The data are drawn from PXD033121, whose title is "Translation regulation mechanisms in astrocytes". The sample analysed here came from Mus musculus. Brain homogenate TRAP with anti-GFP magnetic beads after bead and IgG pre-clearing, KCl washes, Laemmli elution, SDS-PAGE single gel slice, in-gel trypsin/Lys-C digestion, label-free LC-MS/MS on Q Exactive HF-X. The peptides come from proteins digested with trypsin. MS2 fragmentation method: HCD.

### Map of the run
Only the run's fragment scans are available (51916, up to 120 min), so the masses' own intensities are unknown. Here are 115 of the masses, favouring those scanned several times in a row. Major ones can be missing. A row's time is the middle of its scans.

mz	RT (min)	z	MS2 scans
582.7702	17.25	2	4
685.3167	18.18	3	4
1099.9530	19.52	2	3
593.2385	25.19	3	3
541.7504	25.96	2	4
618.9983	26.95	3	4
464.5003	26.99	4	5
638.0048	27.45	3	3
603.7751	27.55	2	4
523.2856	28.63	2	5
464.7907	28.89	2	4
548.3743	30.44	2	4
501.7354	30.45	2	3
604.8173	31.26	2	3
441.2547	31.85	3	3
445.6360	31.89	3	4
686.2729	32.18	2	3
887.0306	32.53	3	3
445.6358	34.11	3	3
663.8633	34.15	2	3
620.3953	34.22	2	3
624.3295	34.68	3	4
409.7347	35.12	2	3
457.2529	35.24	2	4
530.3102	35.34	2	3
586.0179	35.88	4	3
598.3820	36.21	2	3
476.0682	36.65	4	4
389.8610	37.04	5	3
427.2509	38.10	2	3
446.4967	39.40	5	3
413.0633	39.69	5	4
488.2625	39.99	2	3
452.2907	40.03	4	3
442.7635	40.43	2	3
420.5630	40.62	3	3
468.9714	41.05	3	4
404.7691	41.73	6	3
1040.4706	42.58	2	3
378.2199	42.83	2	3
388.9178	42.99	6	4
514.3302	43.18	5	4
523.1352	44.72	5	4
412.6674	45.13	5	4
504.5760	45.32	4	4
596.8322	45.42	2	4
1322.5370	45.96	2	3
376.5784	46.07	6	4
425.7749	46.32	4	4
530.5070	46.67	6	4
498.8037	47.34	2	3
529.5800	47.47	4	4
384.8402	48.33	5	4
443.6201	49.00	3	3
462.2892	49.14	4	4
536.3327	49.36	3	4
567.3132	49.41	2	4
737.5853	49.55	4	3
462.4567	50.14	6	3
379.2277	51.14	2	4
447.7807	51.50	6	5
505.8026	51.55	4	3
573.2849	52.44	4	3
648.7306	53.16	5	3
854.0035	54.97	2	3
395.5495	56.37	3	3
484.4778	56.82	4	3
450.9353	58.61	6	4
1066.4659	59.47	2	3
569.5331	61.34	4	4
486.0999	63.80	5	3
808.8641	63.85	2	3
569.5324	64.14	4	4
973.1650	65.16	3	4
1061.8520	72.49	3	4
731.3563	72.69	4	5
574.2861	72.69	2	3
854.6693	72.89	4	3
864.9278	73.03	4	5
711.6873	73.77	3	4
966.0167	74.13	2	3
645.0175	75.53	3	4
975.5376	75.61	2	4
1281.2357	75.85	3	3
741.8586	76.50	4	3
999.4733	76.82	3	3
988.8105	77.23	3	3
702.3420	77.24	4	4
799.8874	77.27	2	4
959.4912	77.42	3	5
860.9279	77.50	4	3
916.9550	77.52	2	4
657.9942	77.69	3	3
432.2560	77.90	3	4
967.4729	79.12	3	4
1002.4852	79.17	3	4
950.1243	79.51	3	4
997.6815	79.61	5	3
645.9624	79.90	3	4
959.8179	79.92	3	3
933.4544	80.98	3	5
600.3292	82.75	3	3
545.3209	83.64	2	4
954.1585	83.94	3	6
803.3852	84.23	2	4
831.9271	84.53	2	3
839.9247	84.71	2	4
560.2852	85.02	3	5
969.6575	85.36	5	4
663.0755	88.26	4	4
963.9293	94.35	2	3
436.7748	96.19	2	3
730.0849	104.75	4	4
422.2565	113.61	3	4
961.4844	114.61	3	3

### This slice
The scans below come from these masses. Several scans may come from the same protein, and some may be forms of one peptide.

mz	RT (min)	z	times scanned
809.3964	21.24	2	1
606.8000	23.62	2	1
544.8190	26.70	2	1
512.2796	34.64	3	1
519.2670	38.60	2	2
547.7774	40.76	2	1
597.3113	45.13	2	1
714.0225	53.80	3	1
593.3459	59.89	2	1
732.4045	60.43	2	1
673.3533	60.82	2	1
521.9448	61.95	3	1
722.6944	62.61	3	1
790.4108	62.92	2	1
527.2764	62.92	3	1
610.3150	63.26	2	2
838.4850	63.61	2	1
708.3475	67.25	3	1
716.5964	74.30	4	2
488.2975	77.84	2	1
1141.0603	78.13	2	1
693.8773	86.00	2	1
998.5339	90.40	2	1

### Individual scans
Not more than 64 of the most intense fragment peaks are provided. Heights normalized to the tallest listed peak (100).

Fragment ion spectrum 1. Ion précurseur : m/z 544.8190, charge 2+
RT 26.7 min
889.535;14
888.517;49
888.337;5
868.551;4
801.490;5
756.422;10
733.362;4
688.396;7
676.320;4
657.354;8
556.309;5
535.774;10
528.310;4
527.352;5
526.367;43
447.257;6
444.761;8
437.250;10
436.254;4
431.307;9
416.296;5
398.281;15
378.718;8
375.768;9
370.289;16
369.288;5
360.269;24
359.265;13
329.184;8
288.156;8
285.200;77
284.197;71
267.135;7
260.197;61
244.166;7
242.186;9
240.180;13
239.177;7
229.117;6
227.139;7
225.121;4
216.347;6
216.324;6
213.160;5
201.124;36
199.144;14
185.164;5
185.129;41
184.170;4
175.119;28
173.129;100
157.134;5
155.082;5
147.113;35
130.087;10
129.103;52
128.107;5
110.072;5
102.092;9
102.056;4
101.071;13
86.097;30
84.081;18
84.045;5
Identified fragments: 147.113 y1, 447.257 y4, 688.396 y6, 801.490 y7, 888.517 y8, 444.761 y8²⁺, 201.124 b2, 288.156 b3, 129.103 y1-H2O, 130.087 y1-NH3, 173.129 a2, 329.184 SLQ internal, 84.045 imm. Q-NH3, 84.081 imm. K-NH3, 86.097 imm. L/I, 101.071 imm. Q
Leading candidate: TVSLQIDGKK
Chance of being right: 99%

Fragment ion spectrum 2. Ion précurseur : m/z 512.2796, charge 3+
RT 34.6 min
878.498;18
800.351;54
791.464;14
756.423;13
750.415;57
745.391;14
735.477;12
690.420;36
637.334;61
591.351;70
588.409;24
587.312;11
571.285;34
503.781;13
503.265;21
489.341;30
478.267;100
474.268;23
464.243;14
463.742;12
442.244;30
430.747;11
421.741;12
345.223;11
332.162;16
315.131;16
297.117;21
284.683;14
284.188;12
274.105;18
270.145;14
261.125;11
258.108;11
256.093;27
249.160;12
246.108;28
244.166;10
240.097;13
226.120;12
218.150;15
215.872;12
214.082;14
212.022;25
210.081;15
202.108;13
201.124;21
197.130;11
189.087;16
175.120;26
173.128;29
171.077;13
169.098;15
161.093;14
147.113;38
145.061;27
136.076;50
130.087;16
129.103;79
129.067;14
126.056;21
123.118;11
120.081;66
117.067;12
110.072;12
Identified fragments: 147.113 y1, 489.341 y4, 588.409 y5, 735.477 y6, 442.244 b4, 571.285 b5, 800.351 b7, 129.103 y1-H2O, 130.087 y1-NH3, 474.268 y8-NH3²⁺, 297.117 AEN-H2O internal, 315.131 AEN internal, 120.081 imm. F
Leading candidate: [Acetyl]-RTAAENDFVTLKK
Chance of being right: 65%

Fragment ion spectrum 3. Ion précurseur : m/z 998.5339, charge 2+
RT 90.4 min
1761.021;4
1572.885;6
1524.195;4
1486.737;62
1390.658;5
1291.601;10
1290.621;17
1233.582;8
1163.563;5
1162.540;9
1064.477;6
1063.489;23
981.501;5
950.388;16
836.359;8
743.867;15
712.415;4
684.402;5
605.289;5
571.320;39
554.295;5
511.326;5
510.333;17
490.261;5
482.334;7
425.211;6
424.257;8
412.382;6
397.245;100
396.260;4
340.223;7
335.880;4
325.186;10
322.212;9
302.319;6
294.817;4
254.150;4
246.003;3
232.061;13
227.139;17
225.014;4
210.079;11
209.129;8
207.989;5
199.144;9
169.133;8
Identified fragments: 490.261 y5, 605.289 y6, 836.359 y8, 950.388 y9, 1063.489 y10, 1162.540 y11, 1233.582 y12, 1290.621 y13, 1486.737 y15, 743.867 y15²⁺, 227.139 b2, 340.223 b3, 397.245 b4, 510.333 b5, 209.129 b2-H2O, 322.212 b3-H2O, 199.144 a2, 482.334 a5, 254.150 PVG internal, 325.186 PVGA internal, 424.257 PVGAV internal
Leading candidate: [Delta:H(2)C(2)]-ISLGLPVGAVINC[Carbamidomethyl]ADNTGAK
Chance of being right: 85%

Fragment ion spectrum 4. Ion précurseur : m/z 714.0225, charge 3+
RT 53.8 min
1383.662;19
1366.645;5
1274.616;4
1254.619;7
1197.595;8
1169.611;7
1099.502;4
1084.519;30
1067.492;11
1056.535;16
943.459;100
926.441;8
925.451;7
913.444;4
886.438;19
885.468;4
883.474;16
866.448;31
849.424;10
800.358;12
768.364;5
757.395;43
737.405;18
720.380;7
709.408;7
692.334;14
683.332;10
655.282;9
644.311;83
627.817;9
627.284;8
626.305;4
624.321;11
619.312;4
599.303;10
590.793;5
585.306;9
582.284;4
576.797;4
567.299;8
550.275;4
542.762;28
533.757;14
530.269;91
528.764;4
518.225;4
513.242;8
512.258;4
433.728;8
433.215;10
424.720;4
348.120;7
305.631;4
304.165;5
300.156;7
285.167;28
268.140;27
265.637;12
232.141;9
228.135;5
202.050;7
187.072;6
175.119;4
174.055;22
Identified fragments: 1056.535 y9, 528.764 y9²⁺, 187.072 b2, 1084.519 b9, 542.762 b9²⁺, 1197.595 b10, 599.303 b10²⁺, 1254.619 b11, 627.817 b11²⁺, 1383.662 b12, 692.334 b12²⁺, 1067.492 b9-NH3, 533.757 b9-H2O²⁺, 590.793 b10-NH3²⁺, 619.312 b11-NH3²⁺, 1366.645 b12-NH3, 683.332 b12-H2O²⁺, 1169.611 a10
Leading candidate: EGYTIYKTQLGEDHEKTK
Chance of being right: 85%

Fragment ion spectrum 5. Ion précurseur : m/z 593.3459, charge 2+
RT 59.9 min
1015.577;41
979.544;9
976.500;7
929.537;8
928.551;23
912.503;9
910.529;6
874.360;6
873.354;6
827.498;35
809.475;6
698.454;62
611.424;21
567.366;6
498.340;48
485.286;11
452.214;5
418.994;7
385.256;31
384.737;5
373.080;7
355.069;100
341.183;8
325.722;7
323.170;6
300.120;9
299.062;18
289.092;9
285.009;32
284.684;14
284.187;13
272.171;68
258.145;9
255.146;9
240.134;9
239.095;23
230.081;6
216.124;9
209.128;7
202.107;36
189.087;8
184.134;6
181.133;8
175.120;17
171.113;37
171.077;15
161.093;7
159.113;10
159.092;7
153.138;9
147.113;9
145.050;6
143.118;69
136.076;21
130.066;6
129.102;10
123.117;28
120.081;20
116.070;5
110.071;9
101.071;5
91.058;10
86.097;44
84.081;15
Identified fragments: -
Leading candidate: no confident match

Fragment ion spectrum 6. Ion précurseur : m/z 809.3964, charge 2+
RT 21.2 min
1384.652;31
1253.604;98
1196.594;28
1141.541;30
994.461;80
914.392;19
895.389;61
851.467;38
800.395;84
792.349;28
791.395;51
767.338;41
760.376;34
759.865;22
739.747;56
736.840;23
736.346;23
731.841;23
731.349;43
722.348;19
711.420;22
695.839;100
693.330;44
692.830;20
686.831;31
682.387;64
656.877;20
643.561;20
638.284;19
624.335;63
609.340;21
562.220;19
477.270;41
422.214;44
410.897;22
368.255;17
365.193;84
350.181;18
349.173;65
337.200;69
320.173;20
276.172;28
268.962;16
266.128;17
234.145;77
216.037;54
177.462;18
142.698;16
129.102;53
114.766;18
Identified fragments: 234.145 y2, 349.173 y3, 477.270 y4, 624.335 y5, 851.467 y8, 1196.594 y11, 1253.604 y12, 695.839 y13²⁺, 731.349 y14²⁺, 759.865 y15²⁺, 365.193 b4, 422.214 b5, 638.284 b7, 767.338 b8, 895.389 b10, 994.461 b11, 1141.541 b12, 1384.652 b14, 692.830 b14²⁺, 736.346 b15²⁺, 686.831 y13-H2O²⁺, 722.348 y14-H2O²⁺, 129.102 a2, 337.200 a4, 800.395 p-H2O²⁺, 266.128 GAH internal, 276.172 FK internal
Leading candidate: VGAHGSEEGAVFKDSK
Chance of being right: 99%

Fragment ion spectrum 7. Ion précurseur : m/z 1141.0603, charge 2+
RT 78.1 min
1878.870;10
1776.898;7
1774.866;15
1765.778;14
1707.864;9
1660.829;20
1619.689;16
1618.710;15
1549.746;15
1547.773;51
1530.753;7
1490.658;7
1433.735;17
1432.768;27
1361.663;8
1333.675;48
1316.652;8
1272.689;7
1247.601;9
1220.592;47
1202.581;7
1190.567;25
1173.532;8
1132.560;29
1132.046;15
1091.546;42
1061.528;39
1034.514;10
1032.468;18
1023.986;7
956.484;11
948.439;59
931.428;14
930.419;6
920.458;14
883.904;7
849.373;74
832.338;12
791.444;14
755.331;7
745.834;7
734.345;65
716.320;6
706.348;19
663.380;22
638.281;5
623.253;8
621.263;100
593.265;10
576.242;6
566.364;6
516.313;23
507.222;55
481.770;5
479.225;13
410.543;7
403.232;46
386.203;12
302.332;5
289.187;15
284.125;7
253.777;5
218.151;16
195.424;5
Identified fragments: -
Leading candidate: none found

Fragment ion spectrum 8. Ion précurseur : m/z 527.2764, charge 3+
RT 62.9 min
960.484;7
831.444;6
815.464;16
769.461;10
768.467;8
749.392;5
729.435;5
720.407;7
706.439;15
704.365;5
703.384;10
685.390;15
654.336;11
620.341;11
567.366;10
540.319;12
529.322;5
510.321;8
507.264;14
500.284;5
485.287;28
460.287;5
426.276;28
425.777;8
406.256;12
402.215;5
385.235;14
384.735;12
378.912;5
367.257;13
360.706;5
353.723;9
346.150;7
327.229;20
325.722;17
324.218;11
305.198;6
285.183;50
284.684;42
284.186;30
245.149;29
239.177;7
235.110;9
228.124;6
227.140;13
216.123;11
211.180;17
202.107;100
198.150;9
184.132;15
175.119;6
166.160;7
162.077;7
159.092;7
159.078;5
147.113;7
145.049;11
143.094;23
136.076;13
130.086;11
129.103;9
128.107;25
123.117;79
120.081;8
Identified fragments: 147.113 y1, 507.264 y4, 749.392 y6, 540.319 b4, 703.384 b5, 831.444 b6, 960.484 b7, 129.103 y1-H2O, 130.086 y1-NH3, 685.390 y6-CH4SO, 128.107 a1, 136.076 imm. Y
Leading candidate: [Acetyl]-LLRDYQELM[Oxidation]NVK
Chance of being right: 35%

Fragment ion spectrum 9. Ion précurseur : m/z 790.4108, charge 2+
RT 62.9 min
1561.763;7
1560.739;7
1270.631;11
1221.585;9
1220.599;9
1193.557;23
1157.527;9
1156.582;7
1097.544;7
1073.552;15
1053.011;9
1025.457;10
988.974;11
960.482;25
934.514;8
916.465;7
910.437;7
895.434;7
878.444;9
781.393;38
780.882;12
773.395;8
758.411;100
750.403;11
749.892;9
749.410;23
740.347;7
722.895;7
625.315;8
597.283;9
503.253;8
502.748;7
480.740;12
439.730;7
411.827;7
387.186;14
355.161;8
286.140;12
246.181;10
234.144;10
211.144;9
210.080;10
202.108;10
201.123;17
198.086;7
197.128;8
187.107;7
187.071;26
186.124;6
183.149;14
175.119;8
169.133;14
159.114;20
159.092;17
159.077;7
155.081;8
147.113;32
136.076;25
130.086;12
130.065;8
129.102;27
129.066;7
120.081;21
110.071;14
Identified fragments: 147.113 y1, 246.181 y2, 960.482 b7, 480.740 b7²⁺, 1073.552 b8, 1220.599 b9, 129.102 y1-H2O, 130.086 y1-NH3, 758.411 p-CH4SO²⁺, 781.393 p-H2O²⁺, 136.076 imm. Y
Leading candidate: [Acetyl]-LLRDYQELM[Oxidation]NVK
Chance of being right: 25%

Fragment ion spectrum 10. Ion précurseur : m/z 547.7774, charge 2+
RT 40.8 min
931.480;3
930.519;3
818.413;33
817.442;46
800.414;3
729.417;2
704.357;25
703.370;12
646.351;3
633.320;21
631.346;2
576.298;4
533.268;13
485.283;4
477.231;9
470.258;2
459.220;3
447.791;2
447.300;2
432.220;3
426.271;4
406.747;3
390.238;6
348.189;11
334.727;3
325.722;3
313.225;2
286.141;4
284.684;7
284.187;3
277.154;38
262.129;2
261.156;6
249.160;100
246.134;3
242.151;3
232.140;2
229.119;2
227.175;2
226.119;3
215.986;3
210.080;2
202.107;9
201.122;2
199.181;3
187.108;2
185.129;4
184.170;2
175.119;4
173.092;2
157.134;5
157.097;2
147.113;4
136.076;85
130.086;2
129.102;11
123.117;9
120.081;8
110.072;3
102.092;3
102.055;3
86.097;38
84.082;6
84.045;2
Identified fragments: 175.119 y1, 432.220 y3, 533.268 y4, 646.351 y5, 703.370 y6, 931.480 y8, 277.154 b2, 249.160 a2, 173.092 TA internal, 201.122 LD-CO internal, 229.119 LD internal, 286.141 LDG internal, 86.097 imm. L/I, 136.076 imm. Y
Leading candidate: YLDGLTAE[Carbamidomethyl]R
Chance of being right: 70%

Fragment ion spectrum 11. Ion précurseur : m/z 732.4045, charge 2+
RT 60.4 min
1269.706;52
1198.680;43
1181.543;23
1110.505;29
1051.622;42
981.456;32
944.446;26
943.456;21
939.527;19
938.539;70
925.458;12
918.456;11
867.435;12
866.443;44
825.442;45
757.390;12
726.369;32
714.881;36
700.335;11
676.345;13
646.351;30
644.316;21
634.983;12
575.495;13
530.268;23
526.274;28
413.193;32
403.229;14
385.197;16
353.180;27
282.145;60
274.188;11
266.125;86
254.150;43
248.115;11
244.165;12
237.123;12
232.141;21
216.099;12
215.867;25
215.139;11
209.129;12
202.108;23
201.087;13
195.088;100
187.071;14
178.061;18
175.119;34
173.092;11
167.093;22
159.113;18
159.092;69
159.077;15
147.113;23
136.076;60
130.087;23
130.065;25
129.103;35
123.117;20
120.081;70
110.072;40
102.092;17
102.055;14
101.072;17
Identified fragments: 175.119 y1, 726.369 y6, 825.442 y7, 938.539 y8, 1051.622 y9, 1198.680 y10, 1269.706 y11, 195.088 b2, 266.125 b3, 413.193 b4, 526.274 b5, 248.115 b3-H2O, 167.093 a2, 385.197 a4, 215.139 IT internal, 110.072 imm. H, 120.081 imm. F, 136.076 imm. Y
Leading candidate: GHAFILVYSITSR
Chance of being right: 99%

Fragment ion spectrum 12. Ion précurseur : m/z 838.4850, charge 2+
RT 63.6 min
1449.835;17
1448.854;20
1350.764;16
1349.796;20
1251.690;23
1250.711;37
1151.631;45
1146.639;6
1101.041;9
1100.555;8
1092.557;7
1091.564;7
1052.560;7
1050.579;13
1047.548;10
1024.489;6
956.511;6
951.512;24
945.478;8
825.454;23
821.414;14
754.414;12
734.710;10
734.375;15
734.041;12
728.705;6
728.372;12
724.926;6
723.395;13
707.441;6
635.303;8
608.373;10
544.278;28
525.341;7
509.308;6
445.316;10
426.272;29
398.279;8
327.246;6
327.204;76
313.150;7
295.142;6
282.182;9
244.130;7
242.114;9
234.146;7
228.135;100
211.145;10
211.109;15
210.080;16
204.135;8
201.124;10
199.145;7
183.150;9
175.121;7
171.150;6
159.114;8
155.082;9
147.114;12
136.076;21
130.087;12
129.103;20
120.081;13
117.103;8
Identified fragments: 147.114 y1, 204.135 y2, 445.316 y4, 723.395 y6, 951.512 y8, 1050.579 y9, 1151.631 y10, 1250.711 y11, 1448.854 y13, 724.926 y13²⁺, 228.135 b2, 327.204 b3, 426.272 b4, 525.341 b5, 129.103 y1-H2O, 130.087 y1-NH3, 821.414 y7-NH3, 211.109 b2-NH3, 608.373 b6-H2O, 707.441 b7-H2O, 398.279 a4, 171.150 VV-CO internal, 199.145 VV internal, 201.124 VT internal, 244.130 DK internal, 136.076 imm. Y
Leading candidate: VQVVVTVLDYDKIGK
Chance of being right: 70%
Next best: VQVVVTVLDYDKLGK (prob. 30%)

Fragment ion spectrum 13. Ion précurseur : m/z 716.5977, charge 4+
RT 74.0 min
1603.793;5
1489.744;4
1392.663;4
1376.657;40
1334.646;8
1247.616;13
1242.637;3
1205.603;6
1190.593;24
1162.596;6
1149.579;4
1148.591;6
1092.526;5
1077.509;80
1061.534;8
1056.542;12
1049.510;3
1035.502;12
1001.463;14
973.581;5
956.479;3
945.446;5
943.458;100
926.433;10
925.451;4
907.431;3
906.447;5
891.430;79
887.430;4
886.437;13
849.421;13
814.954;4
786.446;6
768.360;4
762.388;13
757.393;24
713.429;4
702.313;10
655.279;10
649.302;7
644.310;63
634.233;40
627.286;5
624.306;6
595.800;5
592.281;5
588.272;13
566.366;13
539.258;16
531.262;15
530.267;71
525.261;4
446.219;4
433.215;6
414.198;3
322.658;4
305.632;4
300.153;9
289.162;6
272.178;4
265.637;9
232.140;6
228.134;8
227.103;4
Identified fragments: -
Leading candidate: none found

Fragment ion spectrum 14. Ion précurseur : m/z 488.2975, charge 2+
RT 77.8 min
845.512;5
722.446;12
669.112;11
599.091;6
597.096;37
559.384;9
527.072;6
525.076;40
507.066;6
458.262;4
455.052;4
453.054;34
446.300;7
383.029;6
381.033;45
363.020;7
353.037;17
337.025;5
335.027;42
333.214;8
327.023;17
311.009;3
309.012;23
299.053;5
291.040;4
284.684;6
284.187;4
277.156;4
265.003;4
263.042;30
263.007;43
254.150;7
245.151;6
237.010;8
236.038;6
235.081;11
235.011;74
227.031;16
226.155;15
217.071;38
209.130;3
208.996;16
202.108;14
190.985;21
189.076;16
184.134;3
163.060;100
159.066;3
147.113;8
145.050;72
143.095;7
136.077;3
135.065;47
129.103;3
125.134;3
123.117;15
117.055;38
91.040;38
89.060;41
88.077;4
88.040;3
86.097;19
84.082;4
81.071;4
Identified fragments: 147.113 y1, 333.214 y3, 446.300 y4, 559.384 y5, 722.446 y6, 254.150 b2, 129.103 y1-H2O, 226.155 a2, 84.082 imm. K-NH3, 86.097 imm. L/I, 136.077 imm. Y
Leading candidate: [Delta:H(2)C(2)]-NLYIISVK
Chance of being right: 40%

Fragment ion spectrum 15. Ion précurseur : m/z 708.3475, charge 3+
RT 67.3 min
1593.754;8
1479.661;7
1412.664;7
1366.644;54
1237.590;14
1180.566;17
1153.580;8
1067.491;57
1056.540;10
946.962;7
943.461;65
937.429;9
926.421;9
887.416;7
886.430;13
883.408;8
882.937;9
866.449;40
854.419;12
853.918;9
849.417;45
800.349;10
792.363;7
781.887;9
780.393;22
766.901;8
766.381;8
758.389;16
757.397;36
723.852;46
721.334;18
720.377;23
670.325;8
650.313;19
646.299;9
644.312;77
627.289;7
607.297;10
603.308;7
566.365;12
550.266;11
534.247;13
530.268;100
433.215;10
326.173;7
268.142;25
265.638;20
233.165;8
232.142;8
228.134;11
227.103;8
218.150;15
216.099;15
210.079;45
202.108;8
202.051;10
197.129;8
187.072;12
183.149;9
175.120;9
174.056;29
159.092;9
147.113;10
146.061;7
Identified fragments: 147.113 y1, 757.397 y6, 886.430 y7, 943.461 y8, 1056.540 y9, 780.393 y13²⁺, 187.072 b2, 1067.491 b9, 534.247 b9²⁺, 1180.566 b10, 1237.590 b11, 1366.644 b12, 926.421 y8-NH3, 326.173 TQ[Ammonia-loss]L internal
Leading candidate: EGYTIYKTQ[Ammonia-loss]LGEDHEKTK
Chance of being right: 40%

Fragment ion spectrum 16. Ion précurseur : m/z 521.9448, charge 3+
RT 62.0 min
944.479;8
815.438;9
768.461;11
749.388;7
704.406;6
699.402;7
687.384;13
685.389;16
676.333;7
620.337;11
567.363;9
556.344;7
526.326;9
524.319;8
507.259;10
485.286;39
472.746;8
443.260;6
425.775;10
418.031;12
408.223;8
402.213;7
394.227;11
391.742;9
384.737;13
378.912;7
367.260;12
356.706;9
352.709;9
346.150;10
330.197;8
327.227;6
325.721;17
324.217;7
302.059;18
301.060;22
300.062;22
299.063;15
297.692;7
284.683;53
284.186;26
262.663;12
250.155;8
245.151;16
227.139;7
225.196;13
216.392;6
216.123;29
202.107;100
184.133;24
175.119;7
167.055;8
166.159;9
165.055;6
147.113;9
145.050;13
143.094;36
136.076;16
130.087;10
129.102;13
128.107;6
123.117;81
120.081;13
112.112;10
Identified fragments: 147.113 y1, 507.259 y4, 620.337 y5, 749.388 y6, 524.319 b4, 262.663 b4²⁺, 687.384 b5, 815.438 b6, 408.223 b6²⁺, 944.479 b7, 472.746 b7²⁺, 129.102 y1-H2O, 130.087 y1-NH3, 443.260 y4-CH4SO, 556.344 y5-CH4SO, 685.389 y6-CH4SO, 112.112 a1, 225.196 a2, 136.076 imm. Y
Leading candidate: [Delta:H(2)C(2)]-LLRDYQELM[Oxidation]NVK
Chance of being right: 60%

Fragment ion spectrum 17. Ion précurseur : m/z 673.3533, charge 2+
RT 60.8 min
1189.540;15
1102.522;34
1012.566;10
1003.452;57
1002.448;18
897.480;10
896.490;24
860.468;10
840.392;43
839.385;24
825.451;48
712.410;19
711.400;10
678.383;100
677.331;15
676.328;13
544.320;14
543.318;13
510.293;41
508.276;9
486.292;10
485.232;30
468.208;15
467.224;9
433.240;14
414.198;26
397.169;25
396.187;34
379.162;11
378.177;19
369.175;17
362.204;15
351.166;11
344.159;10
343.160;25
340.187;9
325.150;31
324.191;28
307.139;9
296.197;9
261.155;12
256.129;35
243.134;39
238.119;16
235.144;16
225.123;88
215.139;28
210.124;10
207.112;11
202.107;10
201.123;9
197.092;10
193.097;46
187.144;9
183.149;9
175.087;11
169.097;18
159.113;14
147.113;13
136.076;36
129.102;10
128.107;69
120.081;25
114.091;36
Identified fragments: 147.113 y1, 243.134 b2, 414.198 b4, 485.232 b5, 129.102 y1-H2O, 225.123 b2-H2O, 396.187 b4-H2O, 397.169 b4-NH3, 467.224 b5-H2O, 468.208 b5-NH3, 128.107 a1, 215.139 a2, 120.081 imm. F
Leading candidate: [Acetyl]-LSNGADILFEPK
Chance of being right: 35%

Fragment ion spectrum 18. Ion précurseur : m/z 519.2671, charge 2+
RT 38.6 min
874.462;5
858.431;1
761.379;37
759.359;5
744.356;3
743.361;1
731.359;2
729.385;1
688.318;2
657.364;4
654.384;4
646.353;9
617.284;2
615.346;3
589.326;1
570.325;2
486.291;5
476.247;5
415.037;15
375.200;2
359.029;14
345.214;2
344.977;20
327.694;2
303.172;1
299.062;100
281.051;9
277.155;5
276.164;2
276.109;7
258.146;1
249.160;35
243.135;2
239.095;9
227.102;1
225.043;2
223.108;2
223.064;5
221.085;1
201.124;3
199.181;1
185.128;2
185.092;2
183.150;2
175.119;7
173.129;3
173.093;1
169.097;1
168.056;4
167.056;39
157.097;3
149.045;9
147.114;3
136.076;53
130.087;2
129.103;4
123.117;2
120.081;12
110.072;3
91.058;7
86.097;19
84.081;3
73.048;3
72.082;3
Identified fragments: 175.119 y1, 375.200 y3, 476.247 y4, 589.326 y5, 646.353 y6, 761.379 y7, 874.462 y8, 277.155 b2, 744.356 y7-NH3, 249.160 a2, 86.097 imm. L/I, 136.076 imm. Y
Leading candidate: YLDGLTAER
Chance of being right: 99%

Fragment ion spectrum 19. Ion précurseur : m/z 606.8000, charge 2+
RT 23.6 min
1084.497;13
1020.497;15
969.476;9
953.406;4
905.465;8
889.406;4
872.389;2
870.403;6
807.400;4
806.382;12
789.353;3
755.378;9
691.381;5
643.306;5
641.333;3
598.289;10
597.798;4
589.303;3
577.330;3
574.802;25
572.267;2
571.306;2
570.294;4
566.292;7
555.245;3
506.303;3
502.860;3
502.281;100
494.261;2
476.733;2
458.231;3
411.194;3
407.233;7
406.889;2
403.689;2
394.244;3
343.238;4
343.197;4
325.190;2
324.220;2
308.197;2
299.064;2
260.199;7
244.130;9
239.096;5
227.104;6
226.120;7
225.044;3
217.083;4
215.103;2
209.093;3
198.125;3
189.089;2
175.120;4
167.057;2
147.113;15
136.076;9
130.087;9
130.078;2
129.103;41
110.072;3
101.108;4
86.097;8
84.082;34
Identified fragments: 147.113 y1, 260.199 y2, 407.233 y3, 570.294 y4, 641.333 y5, 755.378 y6, 870.403 y7, 969.476 y8, 1084.497 y9, 244.130 b2, 343.197 b3, 458.231 b4, 572.267 b5, 643.306 b6, 403.689 b7²⁺, 953.406 b8, 129.103 y1-H2O, 130.087 y1-NH3, 691.381 y6-CH4SO, 476.733 y8-NH3²⁺, 1020.497 y9-CH4SO, 226.120 b2-H2O, 227.104 b2-NH3, 325.190 b3-H2O, 555.245 b5-NH3, 789.353 b7-NH3, 889.406 b8-CH4SO, 101.108 a1, 574.802 p-CH4SO²⁺, 597.798 p-H2O²⁺, 598.289 p-NH3²⁺, 84.082 imm. K-NH3, 86.097 imm. L/I, 136.076 imm. Y
Leading candidate: KDVDNAYM[Oxidation]IK
Chance of being right: 99%

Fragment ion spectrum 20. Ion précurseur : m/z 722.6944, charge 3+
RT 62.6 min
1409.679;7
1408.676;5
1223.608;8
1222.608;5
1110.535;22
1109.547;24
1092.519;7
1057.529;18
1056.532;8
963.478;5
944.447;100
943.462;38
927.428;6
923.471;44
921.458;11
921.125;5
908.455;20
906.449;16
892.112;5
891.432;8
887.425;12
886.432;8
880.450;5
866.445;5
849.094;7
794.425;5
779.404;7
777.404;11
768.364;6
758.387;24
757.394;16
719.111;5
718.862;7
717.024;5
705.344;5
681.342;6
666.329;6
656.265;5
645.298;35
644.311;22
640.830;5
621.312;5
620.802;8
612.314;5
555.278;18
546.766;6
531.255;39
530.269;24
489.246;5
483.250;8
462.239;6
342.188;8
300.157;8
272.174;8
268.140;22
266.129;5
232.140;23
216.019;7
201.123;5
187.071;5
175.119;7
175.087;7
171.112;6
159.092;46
Identified fragments: -
Leading candidate: no confident match

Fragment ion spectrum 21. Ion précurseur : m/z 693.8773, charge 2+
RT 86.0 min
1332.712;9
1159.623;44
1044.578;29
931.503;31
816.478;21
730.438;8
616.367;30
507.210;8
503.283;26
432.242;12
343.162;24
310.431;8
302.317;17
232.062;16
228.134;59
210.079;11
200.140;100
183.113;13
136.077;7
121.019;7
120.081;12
Identified fragments: 432.242 y3, 503.283 y4, 616.367 y5, 816.478 y7, 931.503 y8, 1159.623 y10, 228.134 b2, 343.162 b3, 200.140 a2
Leading candidate: NLDLDSIIAE[Carbamidomethyl]VK
Chance of being right: 70%

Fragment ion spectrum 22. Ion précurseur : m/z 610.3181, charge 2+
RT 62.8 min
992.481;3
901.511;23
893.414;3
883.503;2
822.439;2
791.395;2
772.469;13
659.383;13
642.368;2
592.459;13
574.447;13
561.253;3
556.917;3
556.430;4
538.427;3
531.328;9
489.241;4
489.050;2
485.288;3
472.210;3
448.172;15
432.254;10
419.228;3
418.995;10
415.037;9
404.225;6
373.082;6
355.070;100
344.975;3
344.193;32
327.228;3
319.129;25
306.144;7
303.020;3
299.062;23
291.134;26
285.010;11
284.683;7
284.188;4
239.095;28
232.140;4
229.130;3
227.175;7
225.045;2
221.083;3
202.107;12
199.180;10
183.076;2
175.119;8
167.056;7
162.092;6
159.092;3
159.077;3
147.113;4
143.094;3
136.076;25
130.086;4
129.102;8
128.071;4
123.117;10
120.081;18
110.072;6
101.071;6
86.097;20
Identified fragments: 175.119 y1, 232.140 y2, 432.254 y4, 531.328 y5, 659.383 y6, 772.469 y7, 901.511 y8, 319.129 b2, 448.172 b3, 561.253 b4, 883.503 y8-H2O, 162.092 a1, 291.134 a2, 86.097 imm. L/I, 101.071 imm. Q, 136.076 imm. Y
Leading candidate: [Delta:H(2)C(2)]-YEELQVTVGR
Chance of being right: 85%

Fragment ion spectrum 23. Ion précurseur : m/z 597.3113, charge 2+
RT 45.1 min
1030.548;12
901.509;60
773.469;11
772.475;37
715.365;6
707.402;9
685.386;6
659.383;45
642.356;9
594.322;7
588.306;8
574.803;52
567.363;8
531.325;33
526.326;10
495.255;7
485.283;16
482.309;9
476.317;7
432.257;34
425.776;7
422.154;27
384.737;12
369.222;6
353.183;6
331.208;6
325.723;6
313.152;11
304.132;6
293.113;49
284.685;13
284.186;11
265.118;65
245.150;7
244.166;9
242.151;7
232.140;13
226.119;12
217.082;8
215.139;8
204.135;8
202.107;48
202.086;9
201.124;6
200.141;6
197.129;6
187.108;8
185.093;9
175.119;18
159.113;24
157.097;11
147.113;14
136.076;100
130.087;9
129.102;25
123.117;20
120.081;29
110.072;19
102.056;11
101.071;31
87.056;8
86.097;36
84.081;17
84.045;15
Relative to scan 22, this peptide measures about 26.01 Da lighter. Shared peaks include scan 22's y1, y2, y4, y5, y6, y7 and y8. Moved by the same mass: that scan's b2 to 293.113, b3 to 422.154.
Identified fragments: 175.119 y1, 232.140 y2, 331.208 y3, 432.257 y4, 531.325 y5, 659.383 y6, 772.475 y7, 901.509 y8, 1030.548 y9, 293.113 b2, 422.154 b3, 642.356 y6-NH3, 265.118 a2, 588.306 p-H2O²⁺, 129.102 VG-CO internal, 157.097 VG internal, 201.124 VT internal, 242.151 LQ internal, 84.045 imm. E-H2O, 86.097 imm. L/I, 101.071 imm. Q, 102.056 imm. E, 136.076 imm. Y
Leading candidate: YEELQVTVGR
Chance of being right: 99%

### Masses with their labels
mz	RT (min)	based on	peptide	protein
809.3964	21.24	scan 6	VGAHGSEEGAVFKDSK	Ckap4
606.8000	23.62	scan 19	KDVDNAYM[Oxidation]IK	KRT2 of Homo sapiens (or a close relative), a contaminant
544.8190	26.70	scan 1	TVSLQIDGKK	Diras2
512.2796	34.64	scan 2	[Acetyl]-RTAAENDFVTLKK (uncertain)	KRT2 of Homo sapiens (or a close relative), a contaminant, if the peptide is right
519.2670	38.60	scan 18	YLDGLTAER	KRT2 of Homo sapiens (or a close relative), a contaminant
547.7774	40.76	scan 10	YLDGLTAE[Carbamidomethyl]R (uncertain)	KRT2 of Homo sapiens (or a close relative), a contaminant, if the peptide is right
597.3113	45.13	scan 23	YEELQVTVGR	KRT2 of Homo sapiens (or a close relative), a contaminant
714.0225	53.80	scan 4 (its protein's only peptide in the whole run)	EGYTIYKTQLGEDHEKTK	Cluh (rests on one peptide)
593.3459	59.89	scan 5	unknown	-
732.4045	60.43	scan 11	GHAFILVYSITSR	Diras2
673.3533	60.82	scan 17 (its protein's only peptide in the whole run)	[Acetyl]-LSNGADILFEPK (only a guess)	Jakmip1, if the peptide is right (rests on one peptide)
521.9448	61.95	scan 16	[Delta:H(2)C(2)]-LLRDYQELM[Oxidation]NVK (uncertain)	KRT2 of Homo sapiens (or a close relative), a contaminant, if the peptide is right
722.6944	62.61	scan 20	unknown	-
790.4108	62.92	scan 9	[Acetyl]-LLRDYQELM[Oxidation]NVK (only a guess)	KRT2 of Homo sapiens (or a close relative), a contaminant, if the peptide is right
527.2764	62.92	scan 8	[Acetyl]-LLRDYQELM[Oxidation]NVK (only a guess)	KRT2 of Homo sapiens (or a close relative), a contaminant, if the peptide is right
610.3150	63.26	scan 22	[Delta:H(2)C(2)]-YEELQVTVGR	KRT2 of Homo sapiens (or a close relative), a contaminant
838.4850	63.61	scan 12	VQVVVTVLDYDKIGK (I or L uncertain)	Syt1 (or a close relative)
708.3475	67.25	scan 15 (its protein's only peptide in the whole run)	EGYTIYKTQ[Ammonia-loss]LGEDHEKTK (only a guess)	Cluh, if the peptide is right (rests on one peptide)
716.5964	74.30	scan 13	unknown	-
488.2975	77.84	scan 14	[Delta:H(2)C(2)]-NLYIISVK (only a guess)	Rpl23, if the peptide is right
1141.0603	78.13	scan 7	unknown	-
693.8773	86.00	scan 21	NLDLDSIIAE[Carbamidomethyl]VK (uncertain)	KRT2 of Homo sapiens (or a close relative), a contaminant, if the peptide is right
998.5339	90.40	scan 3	[Delta:H(2)C(2)]-ISLGLPVGAVINC[Carbamidomethyl]ADNTGAK	Rpl23

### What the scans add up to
- Scans 1 and 11: 2 peptides of GTP-binding protein Di-Ras2 (Diras2, Q5PR73). These scans cover residues 79-91 and 173-182 of its 199 residues.
- Scans 18, 19, 22 and 23: 3 peptides of Keratin, type II cytoskeletal 2 epidermal (KRT2, P35908, Homo sapiens), a common contaminant. These scans cover residues 239-247, 287-296 and 375-384 of its 639 residues. Scans 2, 8, 9, 10, 16 and 21 may belong here too.